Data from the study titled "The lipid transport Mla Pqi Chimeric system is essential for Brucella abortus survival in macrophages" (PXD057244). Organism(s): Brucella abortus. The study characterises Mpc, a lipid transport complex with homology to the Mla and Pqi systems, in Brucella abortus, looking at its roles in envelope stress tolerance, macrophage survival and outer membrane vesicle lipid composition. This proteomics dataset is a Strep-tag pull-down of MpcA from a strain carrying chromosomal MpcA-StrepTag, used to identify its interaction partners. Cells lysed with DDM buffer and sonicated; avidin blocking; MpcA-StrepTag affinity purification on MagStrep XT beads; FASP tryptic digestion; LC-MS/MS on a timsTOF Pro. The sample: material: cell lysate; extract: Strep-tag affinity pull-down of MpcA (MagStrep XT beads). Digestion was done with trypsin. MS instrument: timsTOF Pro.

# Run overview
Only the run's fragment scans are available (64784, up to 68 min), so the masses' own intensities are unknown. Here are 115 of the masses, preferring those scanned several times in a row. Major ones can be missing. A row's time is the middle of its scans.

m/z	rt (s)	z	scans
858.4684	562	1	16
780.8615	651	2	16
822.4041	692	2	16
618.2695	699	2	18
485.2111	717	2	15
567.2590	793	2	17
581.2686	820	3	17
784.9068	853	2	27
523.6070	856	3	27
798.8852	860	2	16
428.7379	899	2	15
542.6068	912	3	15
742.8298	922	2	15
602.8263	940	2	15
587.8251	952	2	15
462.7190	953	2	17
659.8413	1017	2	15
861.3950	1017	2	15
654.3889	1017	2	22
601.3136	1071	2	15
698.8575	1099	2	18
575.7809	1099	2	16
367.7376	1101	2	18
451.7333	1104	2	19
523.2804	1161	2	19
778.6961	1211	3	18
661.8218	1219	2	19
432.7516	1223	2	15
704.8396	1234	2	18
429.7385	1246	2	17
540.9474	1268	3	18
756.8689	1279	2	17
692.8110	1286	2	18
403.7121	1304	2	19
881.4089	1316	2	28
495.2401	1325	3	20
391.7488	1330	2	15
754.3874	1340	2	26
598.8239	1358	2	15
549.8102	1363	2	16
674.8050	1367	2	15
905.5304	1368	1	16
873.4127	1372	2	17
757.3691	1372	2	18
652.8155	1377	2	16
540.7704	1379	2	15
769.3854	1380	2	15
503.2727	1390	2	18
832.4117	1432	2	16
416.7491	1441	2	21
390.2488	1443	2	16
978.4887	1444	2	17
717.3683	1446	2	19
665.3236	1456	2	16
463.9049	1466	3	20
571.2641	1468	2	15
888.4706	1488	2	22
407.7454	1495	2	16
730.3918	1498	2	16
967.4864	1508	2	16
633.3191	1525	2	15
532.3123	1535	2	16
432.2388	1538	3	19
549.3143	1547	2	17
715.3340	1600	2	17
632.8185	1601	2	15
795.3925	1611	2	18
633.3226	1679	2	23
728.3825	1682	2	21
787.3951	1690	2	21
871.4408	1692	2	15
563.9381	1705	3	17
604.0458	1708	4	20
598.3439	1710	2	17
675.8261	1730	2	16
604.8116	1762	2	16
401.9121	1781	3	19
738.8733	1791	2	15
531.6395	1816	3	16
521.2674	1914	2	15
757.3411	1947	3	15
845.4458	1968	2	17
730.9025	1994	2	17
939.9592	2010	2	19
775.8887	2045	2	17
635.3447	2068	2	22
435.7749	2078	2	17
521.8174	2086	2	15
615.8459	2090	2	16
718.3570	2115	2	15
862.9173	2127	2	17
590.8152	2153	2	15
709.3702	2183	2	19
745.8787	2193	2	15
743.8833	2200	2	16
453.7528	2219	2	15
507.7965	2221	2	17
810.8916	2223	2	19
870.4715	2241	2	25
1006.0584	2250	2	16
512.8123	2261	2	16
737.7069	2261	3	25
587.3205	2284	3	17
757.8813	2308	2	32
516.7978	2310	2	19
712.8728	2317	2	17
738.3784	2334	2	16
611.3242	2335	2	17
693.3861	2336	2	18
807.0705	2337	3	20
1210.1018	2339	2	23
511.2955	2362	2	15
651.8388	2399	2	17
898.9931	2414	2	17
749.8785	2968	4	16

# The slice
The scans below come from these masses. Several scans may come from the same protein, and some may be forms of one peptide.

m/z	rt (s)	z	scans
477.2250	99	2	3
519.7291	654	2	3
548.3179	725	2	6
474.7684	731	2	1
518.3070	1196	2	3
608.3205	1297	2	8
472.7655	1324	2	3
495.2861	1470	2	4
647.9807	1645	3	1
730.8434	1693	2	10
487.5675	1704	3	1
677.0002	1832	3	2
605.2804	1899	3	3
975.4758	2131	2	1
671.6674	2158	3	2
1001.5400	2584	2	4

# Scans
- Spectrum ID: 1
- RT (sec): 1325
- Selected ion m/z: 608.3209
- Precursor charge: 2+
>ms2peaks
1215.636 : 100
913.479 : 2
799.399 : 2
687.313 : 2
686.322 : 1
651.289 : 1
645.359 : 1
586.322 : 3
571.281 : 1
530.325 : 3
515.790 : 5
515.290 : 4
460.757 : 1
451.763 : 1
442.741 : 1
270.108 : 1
Peak identities: y4 530.325, y5 645.359, y8++ 515.290, b5 571.281, b6 686.322, b7 799.399, prec 1215.636
Shortlist:
  GEIRDDLIER 90%
From: Ribosome-binding factor A (rbfA, Q57A99)

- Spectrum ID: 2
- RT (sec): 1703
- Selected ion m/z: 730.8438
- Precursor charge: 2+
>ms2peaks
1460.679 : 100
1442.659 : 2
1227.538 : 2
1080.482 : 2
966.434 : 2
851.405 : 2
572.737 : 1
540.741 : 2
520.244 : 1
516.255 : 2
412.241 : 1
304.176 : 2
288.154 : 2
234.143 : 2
Peak identities: y2 234.143, b2 304.176, b4 516.255, b7 851.405, b8 966.434, b9 1080.482, b9++ 540.741, b10 1227.538, prec 1460.679
Shortlist:
  FRPDTSFDNFSK 90%
From: Ribosome-binding factor A (rbfA, Q57A99)

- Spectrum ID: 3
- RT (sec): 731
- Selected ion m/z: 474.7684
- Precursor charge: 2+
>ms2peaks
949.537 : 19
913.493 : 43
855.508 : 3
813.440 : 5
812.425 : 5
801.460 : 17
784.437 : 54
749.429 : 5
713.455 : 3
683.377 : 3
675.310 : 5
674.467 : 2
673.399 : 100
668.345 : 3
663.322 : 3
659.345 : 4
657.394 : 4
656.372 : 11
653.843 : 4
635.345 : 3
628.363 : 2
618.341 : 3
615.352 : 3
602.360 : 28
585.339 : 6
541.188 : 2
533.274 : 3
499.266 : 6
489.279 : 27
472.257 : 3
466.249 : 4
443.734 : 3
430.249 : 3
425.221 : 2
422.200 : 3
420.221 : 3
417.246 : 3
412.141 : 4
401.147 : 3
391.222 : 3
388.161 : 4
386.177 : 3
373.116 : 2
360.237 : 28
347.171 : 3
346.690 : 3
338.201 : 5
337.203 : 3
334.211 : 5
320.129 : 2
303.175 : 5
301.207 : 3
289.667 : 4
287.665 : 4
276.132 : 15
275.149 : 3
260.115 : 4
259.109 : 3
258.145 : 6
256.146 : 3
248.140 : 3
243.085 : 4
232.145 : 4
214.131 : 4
Peak identities: y2 232.145, y3 360.237, y4 489.279, y5 602.360, y6 673.399, y6++ 337.203, y7 801.460, b2 276.132, b3 347.171, y2-H2O 214.131, y4-NH3 472.257, y5-NH3 585.339, y6-NH3 656.372, y7-NH3 784.437, b2-NH3 259.109, a2 248.140, prec-NH3++ 466.249, int. EK 258.145
Shortlist:
  FQALEKGR 99%
From: Cell division coordinator CpoB (cpoB, Q57BI7)

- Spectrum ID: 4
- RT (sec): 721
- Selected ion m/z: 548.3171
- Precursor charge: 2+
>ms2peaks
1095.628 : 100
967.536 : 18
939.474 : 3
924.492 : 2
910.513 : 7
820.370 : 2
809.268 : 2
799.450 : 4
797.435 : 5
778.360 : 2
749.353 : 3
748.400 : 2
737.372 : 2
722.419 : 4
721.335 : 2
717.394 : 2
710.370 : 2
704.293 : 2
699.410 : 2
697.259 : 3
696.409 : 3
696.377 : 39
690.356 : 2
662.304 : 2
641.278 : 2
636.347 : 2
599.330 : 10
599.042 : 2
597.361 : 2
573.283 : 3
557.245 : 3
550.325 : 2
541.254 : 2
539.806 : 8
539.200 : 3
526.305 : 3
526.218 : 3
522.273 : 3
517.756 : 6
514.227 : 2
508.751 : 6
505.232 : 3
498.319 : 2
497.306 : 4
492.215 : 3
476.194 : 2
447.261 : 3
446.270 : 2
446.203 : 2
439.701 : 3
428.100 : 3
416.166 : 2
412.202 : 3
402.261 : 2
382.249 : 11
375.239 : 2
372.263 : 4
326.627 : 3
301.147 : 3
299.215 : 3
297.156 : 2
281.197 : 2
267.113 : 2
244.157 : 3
Peak identities: y5 599.330, y6 696.377, y7 797.435, y8 910.513, y9 967.536, b5 497.306, b7 722.419, b3-H2O 281.197, b4-H2O 382.249, prec-NH3++ 539.806, prec 1095.628, int. PQA 297.156
Shortlist:
  KGLTPPQAQR 99%
From: Cell division coordinator CpoB (cpoB, Q57BI7)

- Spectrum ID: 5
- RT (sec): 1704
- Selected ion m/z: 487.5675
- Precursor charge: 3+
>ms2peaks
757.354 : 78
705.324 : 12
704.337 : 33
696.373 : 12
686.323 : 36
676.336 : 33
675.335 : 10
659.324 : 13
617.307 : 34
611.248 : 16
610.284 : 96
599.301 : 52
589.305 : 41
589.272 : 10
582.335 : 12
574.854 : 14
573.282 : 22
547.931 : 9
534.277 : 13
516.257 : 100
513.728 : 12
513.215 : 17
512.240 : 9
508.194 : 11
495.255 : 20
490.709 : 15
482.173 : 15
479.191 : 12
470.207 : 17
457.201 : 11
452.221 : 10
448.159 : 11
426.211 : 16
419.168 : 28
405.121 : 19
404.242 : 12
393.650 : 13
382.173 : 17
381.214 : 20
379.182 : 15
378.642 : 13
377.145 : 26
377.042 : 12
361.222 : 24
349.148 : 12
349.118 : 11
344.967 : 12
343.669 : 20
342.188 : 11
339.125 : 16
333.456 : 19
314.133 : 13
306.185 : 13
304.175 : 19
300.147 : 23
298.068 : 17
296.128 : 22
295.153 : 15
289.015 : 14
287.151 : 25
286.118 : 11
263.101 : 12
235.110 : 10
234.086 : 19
Peak identities: y3 381.214, y4 495.255, y5 610.284, y6 757.354, y6++ 379.182, b2 304.175, b4 516.257, b5 617.307, b6 704.337, b7++ 426.211, b2-NH3 287.151, b5-H2O 599.301, b5-H2O++ 300.147, b6-H2O 686.323, b6-H2O++ 343.669, int. SF 235.110, int. FD 263.101, int. PDT 314.133, int. FDN 377.145
Shortlist:
  FRPDTSFDNFSK 99%
From: Ribosome-binding factor A (rbfA, Q57A99)

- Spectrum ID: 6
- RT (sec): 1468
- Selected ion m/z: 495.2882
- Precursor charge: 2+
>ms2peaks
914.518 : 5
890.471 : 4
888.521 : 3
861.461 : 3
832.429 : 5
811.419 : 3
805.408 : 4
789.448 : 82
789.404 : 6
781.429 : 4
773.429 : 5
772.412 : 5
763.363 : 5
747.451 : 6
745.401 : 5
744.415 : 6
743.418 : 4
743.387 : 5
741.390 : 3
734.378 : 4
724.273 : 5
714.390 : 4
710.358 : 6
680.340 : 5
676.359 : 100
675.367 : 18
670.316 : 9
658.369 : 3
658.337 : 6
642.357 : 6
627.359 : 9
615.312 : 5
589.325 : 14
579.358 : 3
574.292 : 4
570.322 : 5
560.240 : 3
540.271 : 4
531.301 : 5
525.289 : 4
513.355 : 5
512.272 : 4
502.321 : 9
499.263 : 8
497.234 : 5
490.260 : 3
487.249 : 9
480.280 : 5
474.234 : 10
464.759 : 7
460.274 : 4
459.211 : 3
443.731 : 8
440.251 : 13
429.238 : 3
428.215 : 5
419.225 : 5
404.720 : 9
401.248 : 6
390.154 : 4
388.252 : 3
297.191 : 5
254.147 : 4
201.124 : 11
Peak identities: y4 490.260, y5 589.325, y6 676.359, y7 789.448, y8 888.521, b2 201.124, y7-NH3 772.412
Shortlist:
  TVISVSEVR 99%
From: Ribosome-binding factor A (rbfA, Q57A99)

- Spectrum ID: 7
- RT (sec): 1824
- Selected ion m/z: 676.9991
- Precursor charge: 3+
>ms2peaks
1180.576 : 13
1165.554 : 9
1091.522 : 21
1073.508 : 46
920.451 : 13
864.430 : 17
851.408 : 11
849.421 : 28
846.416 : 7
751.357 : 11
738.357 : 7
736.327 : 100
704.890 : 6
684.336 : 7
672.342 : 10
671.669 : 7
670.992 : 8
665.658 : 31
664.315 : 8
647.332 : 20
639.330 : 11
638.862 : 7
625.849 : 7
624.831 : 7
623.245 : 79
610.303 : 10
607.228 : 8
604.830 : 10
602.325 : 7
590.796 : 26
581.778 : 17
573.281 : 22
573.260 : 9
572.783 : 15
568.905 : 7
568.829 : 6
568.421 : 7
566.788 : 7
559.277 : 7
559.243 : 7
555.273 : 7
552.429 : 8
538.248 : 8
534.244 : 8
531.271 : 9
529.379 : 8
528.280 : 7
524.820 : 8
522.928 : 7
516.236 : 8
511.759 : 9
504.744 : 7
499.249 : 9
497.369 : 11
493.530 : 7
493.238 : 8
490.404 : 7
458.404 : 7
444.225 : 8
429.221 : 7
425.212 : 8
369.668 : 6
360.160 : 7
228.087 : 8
Peak identities: y5 623.245, y6 736.327, y7 849.421, y7++ 425.212, y8 920.451, y11 1165.554, b7 664.315, b8 751.357, b9 864.430, b11++ 504.744, b12++ 555.273, b13 1180.576, b13++ 590.796, b14++ 647.332, y6-NH3++ 360.160, b9-H2O 846.416, b12-H2O 1091.522, b13-H2O++ 581.778, prec-H2O+++ 670.992
Shortlist:
  GGAQNHVSIGSTAILDDAM[Oxidation]R 90%
From: Cell division coordinator CpoB (cpoB, Q57BI7)

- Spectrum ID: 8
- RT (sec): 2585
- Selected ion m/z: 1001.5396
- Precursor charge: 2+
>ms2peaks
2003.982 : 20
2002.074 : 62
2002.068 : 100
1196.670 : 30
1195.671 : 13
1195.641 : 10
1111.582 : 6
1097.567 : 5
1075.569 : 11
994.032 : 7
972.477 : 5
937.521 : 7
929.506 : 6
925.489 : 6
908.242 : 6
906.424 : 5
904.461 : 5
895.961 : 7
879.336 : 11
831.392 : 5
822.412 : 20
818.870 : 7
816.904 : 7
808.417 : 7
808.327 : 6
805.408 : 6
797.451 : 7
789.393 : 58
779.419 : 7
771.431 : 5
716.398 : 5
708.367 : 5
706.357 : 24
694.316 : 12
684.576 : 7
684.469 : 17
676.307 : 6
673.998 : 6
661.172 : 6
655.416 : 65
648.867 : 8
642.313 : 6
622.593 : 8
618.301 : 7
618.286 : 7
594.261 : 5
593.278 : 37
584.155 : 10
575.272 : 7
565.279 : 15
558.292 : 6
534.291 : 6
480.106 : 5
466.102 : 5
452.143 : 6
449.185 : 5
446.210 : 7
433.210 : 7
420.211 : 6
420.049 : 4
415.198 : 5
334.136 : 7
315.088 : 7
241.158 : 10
Peak identities: y6 655.416, y12 1195.671, y13++ 648.867, b4 446.210, b5 593.278, b6 706.357, b8 904.461, b5-H2O 575.272, b7-H2O 789.393, a5 565.279, prec 2002.074
Shortlist:
  IATC[Carbamidomethyl]FITPLGSADPQAVIK 90%
From: Ribosome-binding factor A (rbfA, Q57A99)

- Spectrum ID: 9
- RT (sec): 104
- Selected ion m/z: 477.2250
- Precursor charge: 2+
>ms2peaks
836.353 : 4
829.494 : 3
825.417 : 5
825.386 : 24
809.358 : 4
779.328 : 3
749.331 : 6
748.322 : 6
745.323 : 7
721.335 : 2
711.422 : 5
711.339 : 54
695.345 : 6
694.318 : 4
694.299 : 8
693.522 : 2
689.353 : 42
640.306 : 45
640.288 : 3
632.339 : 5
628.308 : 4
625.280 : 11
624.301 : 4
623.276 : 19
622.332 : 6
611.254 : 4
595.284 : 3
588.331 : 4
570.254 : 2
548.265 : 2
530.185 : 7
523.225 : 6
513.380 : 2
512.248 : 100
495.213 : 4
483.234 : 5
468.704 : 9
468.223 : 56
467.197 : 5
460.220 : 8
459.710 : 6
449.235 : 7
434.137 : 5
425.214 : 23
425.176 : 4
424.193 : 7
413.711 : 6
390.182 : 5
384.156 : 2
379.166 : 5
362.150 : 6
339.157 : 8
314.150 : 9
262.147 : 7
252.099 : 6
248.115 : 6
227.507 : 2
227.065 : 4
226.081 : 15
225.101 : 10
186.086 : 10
Peak identities: y2 262.147, y3 425.214, y4 512.248, y5 640.306, y6 711.339, y7 825.386, b3 314.150, b7 779.328, y4-NH3 495.213, y4-NH3++ 248.115, y5-NH3 623.276, y6-NH3 694.318, b2-H2O 225.101, b2-NH3 226.081, b4-H2O 424.193, b4-NH3 425.176, prec-H2O++ 468.223, prec-NH3++ 468.704, int. NA 186.086
Shortlist:
  QNAQSYSR 99%
From: Cell division coordinator CpoB (cpoB, Q57BI7)

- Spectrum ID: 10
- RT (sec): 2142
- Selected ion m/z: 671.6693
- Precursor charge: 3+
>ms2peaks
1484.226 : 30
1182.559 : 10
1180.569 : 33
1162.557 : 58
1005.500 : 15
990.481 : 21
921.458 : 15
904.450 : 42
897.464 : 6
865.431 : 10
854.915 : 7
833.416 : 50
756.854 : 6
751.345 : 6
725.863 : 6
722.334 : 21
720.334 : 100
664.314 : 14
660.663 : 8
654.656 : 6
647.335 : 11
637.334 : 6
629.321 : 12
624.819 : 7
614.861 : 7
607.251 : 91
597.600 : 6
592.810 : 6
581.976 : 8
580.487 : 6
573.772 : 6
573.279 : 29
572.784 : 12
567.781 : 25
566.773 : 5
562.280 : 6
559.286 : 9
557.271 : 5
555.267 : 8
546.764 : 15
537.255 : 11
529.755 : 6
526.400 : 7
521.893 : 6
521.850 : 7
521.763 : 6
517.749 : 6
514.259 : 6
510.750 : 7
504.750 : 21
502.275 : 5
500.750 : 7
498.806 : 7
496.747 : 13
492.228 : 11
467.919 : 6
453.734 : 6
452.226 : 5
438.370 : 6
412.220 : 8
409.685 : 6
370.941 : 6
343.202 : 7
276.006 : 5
Relative to scan 7, this peptide measures about 15.99 Da lighter. The peaks in common include scan 7's b7, b8, b11++, b12++, b13 and b14++. Moved by the same mass: scan 7's y5 to 607.251, y6 to 720.334, y7 to 833.416, y8 to 904.450.
Peak identities: y4 492.228, y5 607.251, y6 720.334, y7 833.416, y8 904.450, y9 1005.500, y10++ 546.764, b7 664.314, b8 751.345, b10 921.458, b11++ 504.750, b12++ 555.267, b13 1180.569, b14++ 647.335, y11-NH3++ 566.773, b10-H2O++ 452.226, b11-H2O 990.481, b13-H2O 1162.557
Shortlist:
  GGAQNHVSIGSTAILDDAMR 90%
From: Cell division coordinator CpoB (cpoB, Q57BI7)

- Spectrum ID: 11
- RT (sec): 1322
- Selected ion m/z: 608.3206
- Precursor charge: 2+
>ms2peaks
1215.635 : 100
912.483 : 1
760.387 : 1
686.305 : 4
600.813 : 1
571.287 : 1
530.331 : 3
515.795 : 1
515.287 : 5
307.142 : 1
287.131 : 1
The same precursor as scan 1 and at about the same time. The peaks in common include scan 1's b5, y4 and y8++.
Peak identities: y4 530.331, y6 760.387, y8++ 515.287, b5 571.287, b6 686.305, b8 912.483, prec 1215.635
Shortlist:
  GEIRDDLIER 90%
From: Ribosome-binding factor A (rbfA, Q57A99)

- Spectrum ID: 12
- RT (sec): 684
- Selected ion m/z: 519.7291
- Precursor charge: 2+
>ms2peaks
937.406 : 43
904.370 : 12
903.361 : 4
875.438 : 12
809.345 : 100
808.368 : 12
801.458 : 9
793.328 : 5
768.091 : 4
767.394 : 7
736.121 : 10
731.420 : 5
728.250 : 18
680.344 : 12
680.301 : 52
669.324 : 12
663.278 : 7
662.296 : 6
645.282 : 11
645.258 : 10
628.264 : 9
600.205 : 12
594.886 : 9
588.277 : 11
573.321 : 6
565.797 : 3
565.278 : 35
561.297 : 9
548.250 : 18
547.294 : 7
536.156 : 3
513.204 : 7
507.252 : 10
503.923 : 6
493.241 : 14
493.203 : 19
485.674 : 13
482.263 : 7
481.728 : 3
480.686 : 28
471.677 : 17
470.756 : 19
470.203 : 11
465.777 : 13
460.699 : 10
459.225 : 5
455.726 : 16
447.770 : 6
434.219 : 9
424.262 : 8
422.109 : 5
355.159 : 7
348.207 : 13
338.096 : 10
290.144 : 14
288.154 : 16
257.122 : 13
Peak identities: y4 565.278, y5 680.301, y6 809.345, y7 937.406, y4-NH3 548.250, y5-H2O 662.296, y5-NH3 663.278, y7-NH3++ 460.699
Shortlist:
  TQEDNEFR 99%
From: Cell division coordinator CpoB (cpoB, Q57BI7)

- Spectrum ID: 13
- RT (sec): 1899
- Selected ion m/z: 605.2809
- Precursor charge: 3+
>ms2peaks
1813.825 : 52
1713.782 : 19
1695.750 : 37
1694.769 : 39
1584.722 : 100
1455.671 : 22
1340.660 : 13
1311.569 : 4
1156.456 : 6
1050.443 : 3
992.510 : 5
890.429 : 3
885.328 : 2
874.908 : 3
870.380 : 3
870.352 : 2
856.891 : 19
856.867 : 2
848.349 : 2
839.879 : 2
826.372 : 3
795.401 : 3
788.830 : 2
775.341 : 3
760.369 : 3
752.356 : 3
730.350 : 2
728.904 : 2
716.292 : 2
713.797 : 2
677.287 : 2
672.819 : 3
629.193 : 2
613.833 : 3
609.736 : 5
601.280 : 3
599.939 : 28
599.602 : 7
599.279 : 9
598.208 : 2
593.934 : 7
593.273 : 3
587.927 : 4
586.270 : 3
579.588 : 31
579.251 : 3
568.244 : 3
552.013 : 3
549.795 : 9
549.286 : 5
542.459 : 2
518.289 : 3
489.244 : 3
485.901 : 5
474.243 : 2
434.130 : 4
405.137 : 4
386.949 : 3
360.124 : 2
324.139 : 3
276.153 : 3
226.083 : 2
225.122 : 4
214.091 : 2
Compared with scan 12, this peptide measures about 775.38 Da heavier. Shifted by that mass: that scan's y4 to 1340.660 (y10 here), y5 to 1455.671 (y11 here), y6 to 1584.722 (y12 here).
Peak identities: y2 276.153, y4 518.289, y8++ 549.286, y10 1340.660, y11 1455.671, y11+++ 485.901, y12 1584.722, y13++ 856.891, y13-H2O 1694.769, y13-NH3 1695.750, prec-H2O+++ 599.279, prec-NH3+++ 599.602, prec 1813.825
Shortlist:
  TQEDNEFRFEELEK 99%
From: Cell division coordinator CpoB (cpoB, Q57BI7)

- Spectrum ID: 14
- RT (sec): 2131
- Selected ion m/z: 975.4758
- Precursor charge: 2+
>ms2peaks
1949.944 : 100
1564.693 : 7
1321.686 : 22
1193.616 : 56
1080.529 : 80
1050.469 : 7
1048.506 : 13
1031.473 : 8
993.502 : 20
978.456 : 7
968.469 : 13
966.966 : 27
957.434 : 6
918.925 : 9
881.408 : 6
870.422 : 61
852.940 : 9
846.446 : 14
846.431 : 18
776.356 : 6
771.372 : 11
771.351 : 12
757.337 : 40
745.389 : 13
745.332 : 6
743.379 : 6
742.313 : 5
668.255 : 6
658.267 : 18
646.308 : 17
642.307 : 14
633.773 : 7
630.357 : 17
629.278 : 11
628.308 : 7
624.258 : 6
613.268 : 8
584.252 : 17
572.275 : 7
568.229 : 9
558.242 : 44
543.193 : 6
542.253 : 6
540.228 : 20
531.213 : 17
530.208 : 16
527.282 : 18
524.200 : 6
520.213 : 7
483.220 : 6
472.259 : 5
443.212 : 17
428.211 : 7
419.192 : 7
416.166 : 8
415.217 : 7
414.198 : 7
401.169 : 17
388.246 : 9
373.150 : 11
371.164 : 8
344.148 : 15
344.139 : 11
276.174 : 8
Peak identities: y5 630.357, y6 745.389, y7 846.431, y8 993.502, y9 1080.529, y10 1193.616, y11 1321.686, b3 344.148, b4 443.212, b5 558.242, b6 629.278, b7 757.337, b8 870.422, b5-H2O 540.228, a4 415.217, prec-NH3++ 966.966, prec 1949.944, int. DVDA 401.169, int. VDAQ 414.198, int. DAQI 428.211
Shortlist:
  VEDVDAQISFTDNQLQK 99%
From: Cell division coordinator CpoB (cpoB, Q57BI7)

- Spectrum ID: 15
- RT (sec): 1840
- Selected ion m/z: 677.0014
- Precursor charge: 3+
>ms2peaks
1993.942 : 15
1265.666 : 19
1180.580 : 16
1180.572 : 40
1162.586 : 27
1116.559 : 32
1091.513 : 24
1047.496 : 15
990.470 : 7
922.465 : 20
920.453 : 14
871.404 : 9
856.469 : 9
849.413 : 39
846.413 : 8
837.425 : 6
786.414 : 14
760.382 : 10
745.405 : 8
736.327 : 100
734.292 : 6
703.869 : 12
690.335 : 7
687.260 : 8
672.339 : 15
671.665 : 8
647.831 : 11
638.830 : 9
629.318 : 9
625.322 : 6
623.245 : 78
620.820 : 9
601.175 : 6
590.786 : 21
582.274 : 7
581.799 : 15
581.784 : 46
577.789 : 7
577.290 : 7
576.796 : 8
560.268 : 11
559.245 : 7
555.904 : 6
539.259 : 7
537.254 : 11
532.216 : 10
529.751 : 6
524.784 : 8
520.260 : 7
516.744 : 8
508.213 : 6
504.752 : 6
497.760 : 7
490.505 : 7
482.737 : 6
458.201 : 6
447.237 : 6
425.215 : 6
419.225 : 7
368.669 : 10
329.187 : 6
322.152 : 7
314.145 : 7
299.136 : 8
Same precursor as scan 7 and at about the same time. Recurring here: scan 7's b11++, b13, b13++, y5, y6, y7, y7++ and y8.
Peak identities: y2 322.152, y4 508.213, y5 623.245, y6 736.327, y6++ 368.669, y7 849.413, y7++ 425.215, y8 920.453, y17++ 922.465, b4 314.145, b11++ 504.752, b13 1180.572, b13++ 590.786, b15++ 703.869, y5-CH4SO 559.245, b9-H2O 846.413, b11-H2O 990.470, b12-H2O 1091.513, b13-H2O++ 581.784, b13-NH3++ 582.274, b14-NH3++ 638.830
Shortlist:
  GGAQNHVSIGSTAILDDAM[Oxidation]R 90%
From: Cell division coordinator CpoB (cpoB, Q57BI7)

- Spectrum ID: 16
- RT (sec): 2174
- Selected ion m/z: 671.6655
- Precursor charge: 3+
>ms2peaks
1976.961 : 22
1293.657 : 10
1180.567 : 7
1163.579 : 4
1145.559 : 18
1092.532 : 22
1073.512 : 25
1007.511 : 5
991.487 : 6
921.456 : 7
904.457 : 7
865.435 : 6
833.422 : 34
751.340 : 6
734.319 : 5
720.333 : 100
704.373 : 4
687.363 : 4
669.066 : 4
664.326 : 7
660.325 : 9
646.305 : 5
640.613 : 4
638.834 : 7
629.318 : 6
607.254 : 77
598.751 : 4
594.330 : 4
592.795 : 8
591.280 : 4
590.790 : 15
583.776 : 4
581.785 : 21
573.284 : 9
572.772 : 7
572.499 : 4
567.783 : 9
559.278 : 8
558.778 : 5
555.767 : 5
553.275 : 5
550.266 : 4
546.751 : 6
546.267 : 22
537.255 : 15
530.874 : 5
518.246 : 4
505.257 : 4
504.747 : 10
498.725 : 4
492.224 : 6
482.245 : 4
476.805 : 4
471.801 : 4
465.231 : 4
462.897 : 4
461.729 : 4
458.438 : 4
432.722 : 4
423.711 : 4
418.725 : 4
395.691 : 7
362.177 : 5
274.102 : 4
The same precursor as scan 10. The peaks in common include scan 10's b10, b11++, b13, y4, y5, y6, y7 and y8.
Peak identities: y4 492.224, y5 607.254, y6 720.333, y7 833.422, y8 904.457, y10 1092.532, b7 664.326, b8 751.340, b9++ 432.722, b10 921.456, b11++ 504.747, b13 1180.567, b13++ 590.790, b14 1293.657, b7-H2O 646.305, b8-NH3 734.319, b9-H2O++ 423.711, b12-H2O++ 546.267, b12-NH3++ 546.751, b13-H2O++ 581.785
Shortlist:
  GGAQNHVSIGSTAILDDAMR 99%
From: Cell division coordinator CpoB (cpoB, Q57BI7)

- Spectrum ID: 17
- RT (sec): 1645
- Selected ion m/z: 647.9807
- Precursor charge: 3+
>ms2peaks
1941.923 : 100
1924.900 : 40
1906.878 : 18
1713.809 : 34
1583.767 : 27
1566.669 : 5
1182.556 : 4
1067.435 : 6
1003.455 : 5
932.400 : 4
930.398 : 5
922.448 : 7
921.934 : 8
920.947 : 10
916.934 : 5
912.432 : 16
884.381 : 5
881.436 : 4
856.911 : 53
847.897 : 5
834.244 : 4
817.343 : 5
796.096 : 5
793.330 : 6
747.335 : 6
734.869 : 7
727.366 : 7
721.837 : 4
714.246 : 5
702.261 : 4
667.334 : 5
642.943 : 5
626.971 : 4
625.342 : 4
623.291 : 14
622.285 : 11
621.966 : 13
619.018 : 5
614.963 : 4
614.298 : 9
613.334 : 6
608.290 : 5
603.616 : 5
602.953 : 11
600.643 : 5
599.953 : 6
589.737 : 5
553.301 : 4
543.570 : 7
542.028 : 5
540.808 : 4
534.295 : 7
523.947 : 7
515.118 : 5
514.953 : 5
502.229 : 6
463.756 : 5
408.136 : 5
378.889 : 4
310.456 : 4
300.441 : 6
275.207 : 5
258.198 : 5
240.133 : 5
Relative to scan 13, this peptide measures about 128.10 Da heavier. Shifted by that mass, divided by the ion's charge: scan 13's y8++ to 613.334 (y9++ here), y11 to 1583.767 (y12 here), y13++ to 920.947 (y14++ here).
Peak identities: y2 275.207, y9++ 613.334, y11++ 734.869, y12 1583.767, y13++ 856.911, y14++ 920.947, y14+++ 614.298, y13-H2O++ 847.897, y14-NH3++ 912.432, prec 1941.923
Shortlist:
  TQEDNEFRFEELEKK 90%
From: Cell division coordinator CpoB (cpoB, Q57BI7)

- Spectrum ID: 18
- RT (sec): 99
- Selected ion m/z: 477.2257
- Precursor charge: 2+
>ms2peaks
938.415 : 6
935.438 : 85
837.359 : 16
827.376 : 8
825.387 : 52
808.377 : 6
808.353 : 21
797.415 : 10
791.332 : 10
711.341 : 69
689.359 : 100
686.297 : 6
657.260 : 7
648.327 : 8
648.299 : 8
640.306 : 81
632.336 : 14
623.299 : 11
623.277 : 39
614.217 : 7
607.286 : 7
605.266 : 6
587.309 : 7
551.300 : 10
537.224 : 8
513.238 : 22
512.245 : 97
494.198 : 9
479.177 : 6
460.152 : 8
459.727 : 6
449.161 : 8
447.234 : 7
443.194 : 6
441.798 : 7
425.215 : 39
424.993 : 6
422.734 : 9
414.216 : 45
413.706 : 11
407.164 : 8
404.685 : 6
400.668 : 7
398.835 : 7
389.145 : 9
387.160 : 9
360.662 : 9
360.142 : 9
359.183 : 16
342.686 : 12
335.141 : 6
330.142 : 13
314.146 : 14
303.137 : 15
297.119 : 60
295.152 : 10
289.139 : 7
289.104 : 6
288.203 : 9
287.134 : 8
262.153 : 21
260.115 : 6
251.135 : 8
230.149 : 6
The same precursor as scan 9 and at about the same time. Shared peaks include scan 9's b3, y2, y3, y4, y5, y6 and y7.
Peak identities: y2 262.153, y3 425.215, y4 512.245, y5 640.306, y6 711.341, y7 825.387, b3 314.146, y5-NH3 623.277, y7-NH3 808.353, y7-NH3++ 404.685, b3-NH3 297.119, int. AQS 287.134
Shortlist:
  QNAQSYSR 99%
From: Cell division coordinator CpoB (cpoB, Q57BI7)

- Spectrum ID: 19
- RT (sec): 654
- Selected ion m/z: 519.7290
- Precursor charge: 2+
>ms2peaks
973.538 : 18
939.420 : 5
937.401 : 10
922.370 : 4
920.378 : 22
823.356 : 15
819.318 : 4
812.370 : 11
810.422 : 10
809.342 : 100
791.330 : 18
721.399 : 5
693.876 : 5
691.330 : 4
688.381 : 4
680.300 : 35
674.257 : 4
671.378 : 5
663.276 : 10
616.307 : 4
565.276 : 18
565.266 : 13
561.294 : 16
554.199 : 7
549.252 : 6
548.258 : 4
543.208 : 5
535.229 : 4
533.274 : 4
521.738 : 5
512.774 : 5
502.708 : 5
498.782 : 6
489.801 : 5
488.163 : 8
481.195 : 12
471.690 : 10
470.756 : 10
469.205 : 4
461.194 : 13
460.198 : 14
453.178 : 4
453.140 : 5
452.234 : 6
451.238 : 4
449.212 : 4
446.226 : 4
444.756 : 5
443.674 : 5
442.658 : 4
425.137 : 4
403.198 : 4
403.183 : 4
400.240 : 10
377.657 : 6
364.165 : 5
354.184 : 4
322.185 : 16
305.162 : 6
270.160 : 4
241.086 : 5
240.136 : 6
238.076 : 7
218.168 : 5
Same precursor as scan 12 and at about the same time. Recurring here: scan 12's y4, y5, y6 and y7.
Peak identities: y2 322.185, y4 565.276, y5 680.300, y6 809.342, y7 937.401, y7++ 469.205, y2-NH3 305.162, y5-NH3 663.276, y6-H2O 791.330, y7-NH3 920.378, y7-H2O++ 460.198, int. EDNE 488.163
Shortlist:
  TQEDNEFR 99%
From: Cell division coordinator CpoB (cpoB, Q57BI7)

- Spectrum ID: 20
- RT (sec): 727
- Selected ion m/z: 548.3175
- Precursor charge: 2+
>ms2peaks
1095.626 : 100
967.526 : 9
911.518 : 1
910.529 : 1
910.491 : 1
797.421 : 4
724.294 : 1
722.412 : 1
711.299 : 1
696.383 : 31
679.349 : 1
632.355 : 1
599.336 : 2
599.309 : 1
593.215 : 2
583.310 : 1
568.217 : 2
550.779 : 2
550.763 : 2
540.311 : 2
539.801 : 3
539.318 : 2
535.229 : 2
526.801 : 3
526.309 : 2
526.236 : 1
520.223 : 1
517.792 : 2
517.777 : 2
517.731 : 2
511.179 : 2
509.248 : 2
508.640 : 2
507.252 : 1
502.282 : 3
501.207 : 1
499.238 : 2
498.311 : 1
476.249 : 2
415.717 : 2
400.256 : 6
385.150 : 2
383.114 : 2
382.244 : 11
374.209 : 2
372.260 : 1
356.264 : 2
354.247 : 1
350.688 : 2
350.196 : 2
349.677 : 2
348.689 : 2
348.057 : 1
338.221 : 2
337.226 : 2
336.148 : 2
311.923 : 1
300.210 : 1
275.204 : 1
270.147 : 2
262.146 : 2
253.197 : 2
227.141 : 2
Same precursor as scan 4 and at about the same time. Shared peaks include scan 4's b7, y5, y6, y7 and y9.
Peak identities: y3 374.209, y4 502.282, y5 599.336, y6 696.383, y6++ 348.689, y7 797.421, y8 910.491, y9 967.526, b4 400.256, b7 722.412, y6-NH3 679.349, b4-H2O 382.244, a4 372.260, prec-H2O++ 539.318, prec-NH3++ 539.801, prec 1095.626
Shortlist:
  KGLTPPQAQR 99%
From: Cell division coordinator CpoB (cpoB, Q57BI7)

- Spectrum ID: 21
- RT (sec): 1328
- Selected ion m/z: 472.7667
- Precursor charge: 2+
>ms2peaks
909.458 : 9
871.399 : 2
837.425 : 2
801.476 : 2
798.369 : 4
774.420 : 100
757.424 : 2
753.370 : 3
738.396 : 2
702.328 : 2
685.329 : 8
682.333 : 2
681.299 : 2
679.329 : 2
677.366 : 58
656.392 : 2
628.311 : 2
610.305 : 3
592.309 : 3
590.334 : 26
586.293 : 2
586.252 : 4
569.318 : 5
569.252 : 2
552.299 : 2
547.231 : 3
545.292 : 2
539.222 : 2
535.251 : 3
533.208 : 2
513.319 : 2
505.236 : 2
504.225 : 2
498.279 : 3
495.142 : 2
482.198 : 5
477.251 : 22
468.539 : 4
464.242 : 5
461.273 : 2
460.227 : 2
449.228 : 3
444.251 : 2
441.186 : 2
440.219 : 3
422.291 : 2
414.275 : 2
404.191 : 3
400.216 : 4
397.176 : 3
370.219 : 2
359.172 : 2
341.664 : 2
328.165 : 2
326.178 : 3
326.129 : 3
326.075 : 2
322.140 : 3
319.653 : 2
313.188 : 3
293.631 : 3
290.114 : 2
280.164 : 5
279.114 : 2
Peak identities: y4 477.251, y5 590.334, y6 677.366, y7 774.420, y4-NH3 460.227, int. LAQ 313.188, int. SLAQ 400.216, int. PSLAQM 628.311
Shortlist:
  VAPSLAQMK 95%
From: Ribosome-binding factor A (rbfA, Q57A99)

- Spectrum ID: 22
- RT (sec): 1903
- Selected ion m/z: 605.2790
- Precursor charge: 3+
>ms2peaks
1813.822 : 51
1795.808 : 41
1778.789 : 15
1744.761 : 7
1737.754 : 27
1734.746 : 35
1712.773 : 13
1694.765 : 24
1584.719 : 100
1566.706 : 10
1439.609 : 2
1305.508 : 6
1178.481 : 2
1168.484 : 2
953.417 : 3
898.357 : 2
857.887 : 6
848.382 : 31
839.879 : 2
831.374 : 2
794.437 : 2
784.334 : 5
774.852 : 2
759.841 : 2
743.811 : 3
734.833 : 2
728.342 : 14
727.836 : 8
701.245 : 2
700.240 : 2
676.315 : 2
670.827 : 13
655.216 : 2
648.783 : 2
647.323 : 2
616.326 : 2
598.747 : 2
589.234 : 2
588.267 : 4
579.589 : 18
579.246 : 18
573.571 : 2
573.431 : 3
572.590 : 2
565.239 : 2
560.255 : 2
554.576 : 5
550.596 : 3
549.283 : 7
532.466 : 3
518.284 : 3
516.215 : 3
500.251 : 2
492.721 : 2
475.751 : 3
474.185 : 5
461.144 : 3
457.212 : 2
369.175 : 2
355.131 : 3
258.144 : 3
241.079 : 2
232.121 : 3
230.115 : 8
The same precursor as scan 13 and at about the same time. Shared peaks include that scan's y4, y8++ and y12.
Peak identities: y4 518.284, y5 647.323, y7++ 475.751, y8++ 549.283, y10++ 670.827, y11++ 728.342, y12 1584.719, y13 1712.773, b2 230.115, b4 474.185, b10++ 648.783, y2-H2O 258.144, y12-H2O 1566.706, y13-H2O 1694.765, y13-NH3++ 848.382, b6-NH3 700.240, prec 1813.822
Shortlist:
  TQEDNEFRFEELEK 99%
From: Cell division coordinator CpoB (cpoB, Q57BI7)

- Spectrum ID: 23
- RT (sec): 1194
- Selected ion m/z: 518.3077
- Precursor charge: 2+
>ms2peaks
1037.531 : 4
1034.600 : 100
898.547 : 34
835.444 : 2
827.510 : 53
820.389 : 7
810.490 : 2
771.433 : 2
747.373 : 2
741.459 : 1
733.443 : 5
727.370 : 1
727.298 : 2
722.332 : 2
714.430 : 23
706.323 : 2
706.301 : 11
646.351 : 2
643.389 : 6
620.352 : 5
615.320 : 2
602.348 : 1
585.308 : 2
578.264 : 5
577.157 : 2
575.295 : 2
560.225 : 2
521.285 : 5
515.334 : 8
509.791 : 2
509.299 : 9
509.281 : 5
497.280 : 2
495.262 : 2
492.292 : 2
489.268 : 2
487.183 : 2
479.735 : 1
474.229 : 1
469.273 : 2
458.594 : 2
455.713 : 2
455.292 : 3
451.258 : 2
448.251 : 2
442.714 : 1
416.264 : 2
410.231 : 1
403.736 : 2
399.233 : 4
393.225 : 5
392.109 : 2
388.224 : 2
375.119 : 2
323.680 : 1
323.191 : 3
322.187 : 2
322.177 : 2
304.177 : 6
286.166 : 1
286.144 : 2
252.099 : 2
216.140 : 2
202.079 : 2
Peak identities: y3 416.264, y4 515.334, y5 643.389, y6 714.430, y7 827.510, y8 898.547, b3 322.187, b4 393.225, b5 521.285, b6 620.352, b7 733.443, y3-NH3 399.233, y7-NH3 810.490, b3-H2O 304.177, b6-H2O 602.348, prec-H2O++ 509.299, prec-NH3++ 509.791
Shortlist:
  HALAQVLQR 99%
From: Ribosome-binding factor A (rbfA, Q57A99)

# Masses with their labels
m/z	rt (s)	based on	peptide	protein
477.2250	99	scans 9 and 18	QNAQSYSR	cpoB
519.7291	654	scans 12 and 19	TQEDNEFR	cpoB
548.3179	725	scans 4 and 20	KGLTPPQAQR	cpoB
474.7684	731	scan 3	FQALEKGR	cpoB
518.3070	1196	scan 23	HALAQVLQR	rbfA
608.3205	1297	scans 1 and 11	GEIRDDLIER	rbfA
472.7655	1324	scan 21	VAPSLAQMK	rbfA
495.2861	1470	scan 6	TVISVSEVR	rbfA
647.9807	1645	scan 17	TQEDNEFRFEELEKK	cpoB
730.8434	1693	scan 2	FRPDTSFDNFSK	rbfA
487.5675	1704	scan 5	FRPDTSFDNFSK	rbfA
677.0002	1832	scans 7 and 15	GGAQNHVSIGSTAILDDAM[Oxidation]R	cpoB
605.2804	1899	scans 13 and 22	TQEDNEFRFEELEK	cpoB
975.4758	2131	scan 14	VEDVDAQISFTDNQLQK	cpoB
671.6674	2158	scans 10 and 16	GGAQNHVSIGSTAILDDAMR	cpoB
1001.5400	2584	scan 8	IATC[Carbamidomethyl]FITPLGSADPQAVIK	rbfA

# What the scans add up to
- Scans 1, 2, 5, 6, 8, 11, 21 and 23: 6 peptides of Ribosome-binding factor A (rbfA, Q57A99). These scans cover residues 26-53, 60-78, 91-99 and 106-117 of its 150 residues.
- Scans 3, 4, 7, 9, 10, 12, 13, 14, 15, 16, 17, 18, 19, 20 and 22: 8 peptides of Cell division coordinator CpoB (cpoB, Q57BI7). These scans cover residues 58-65, 84-111 and 140-181 of its 488 residues.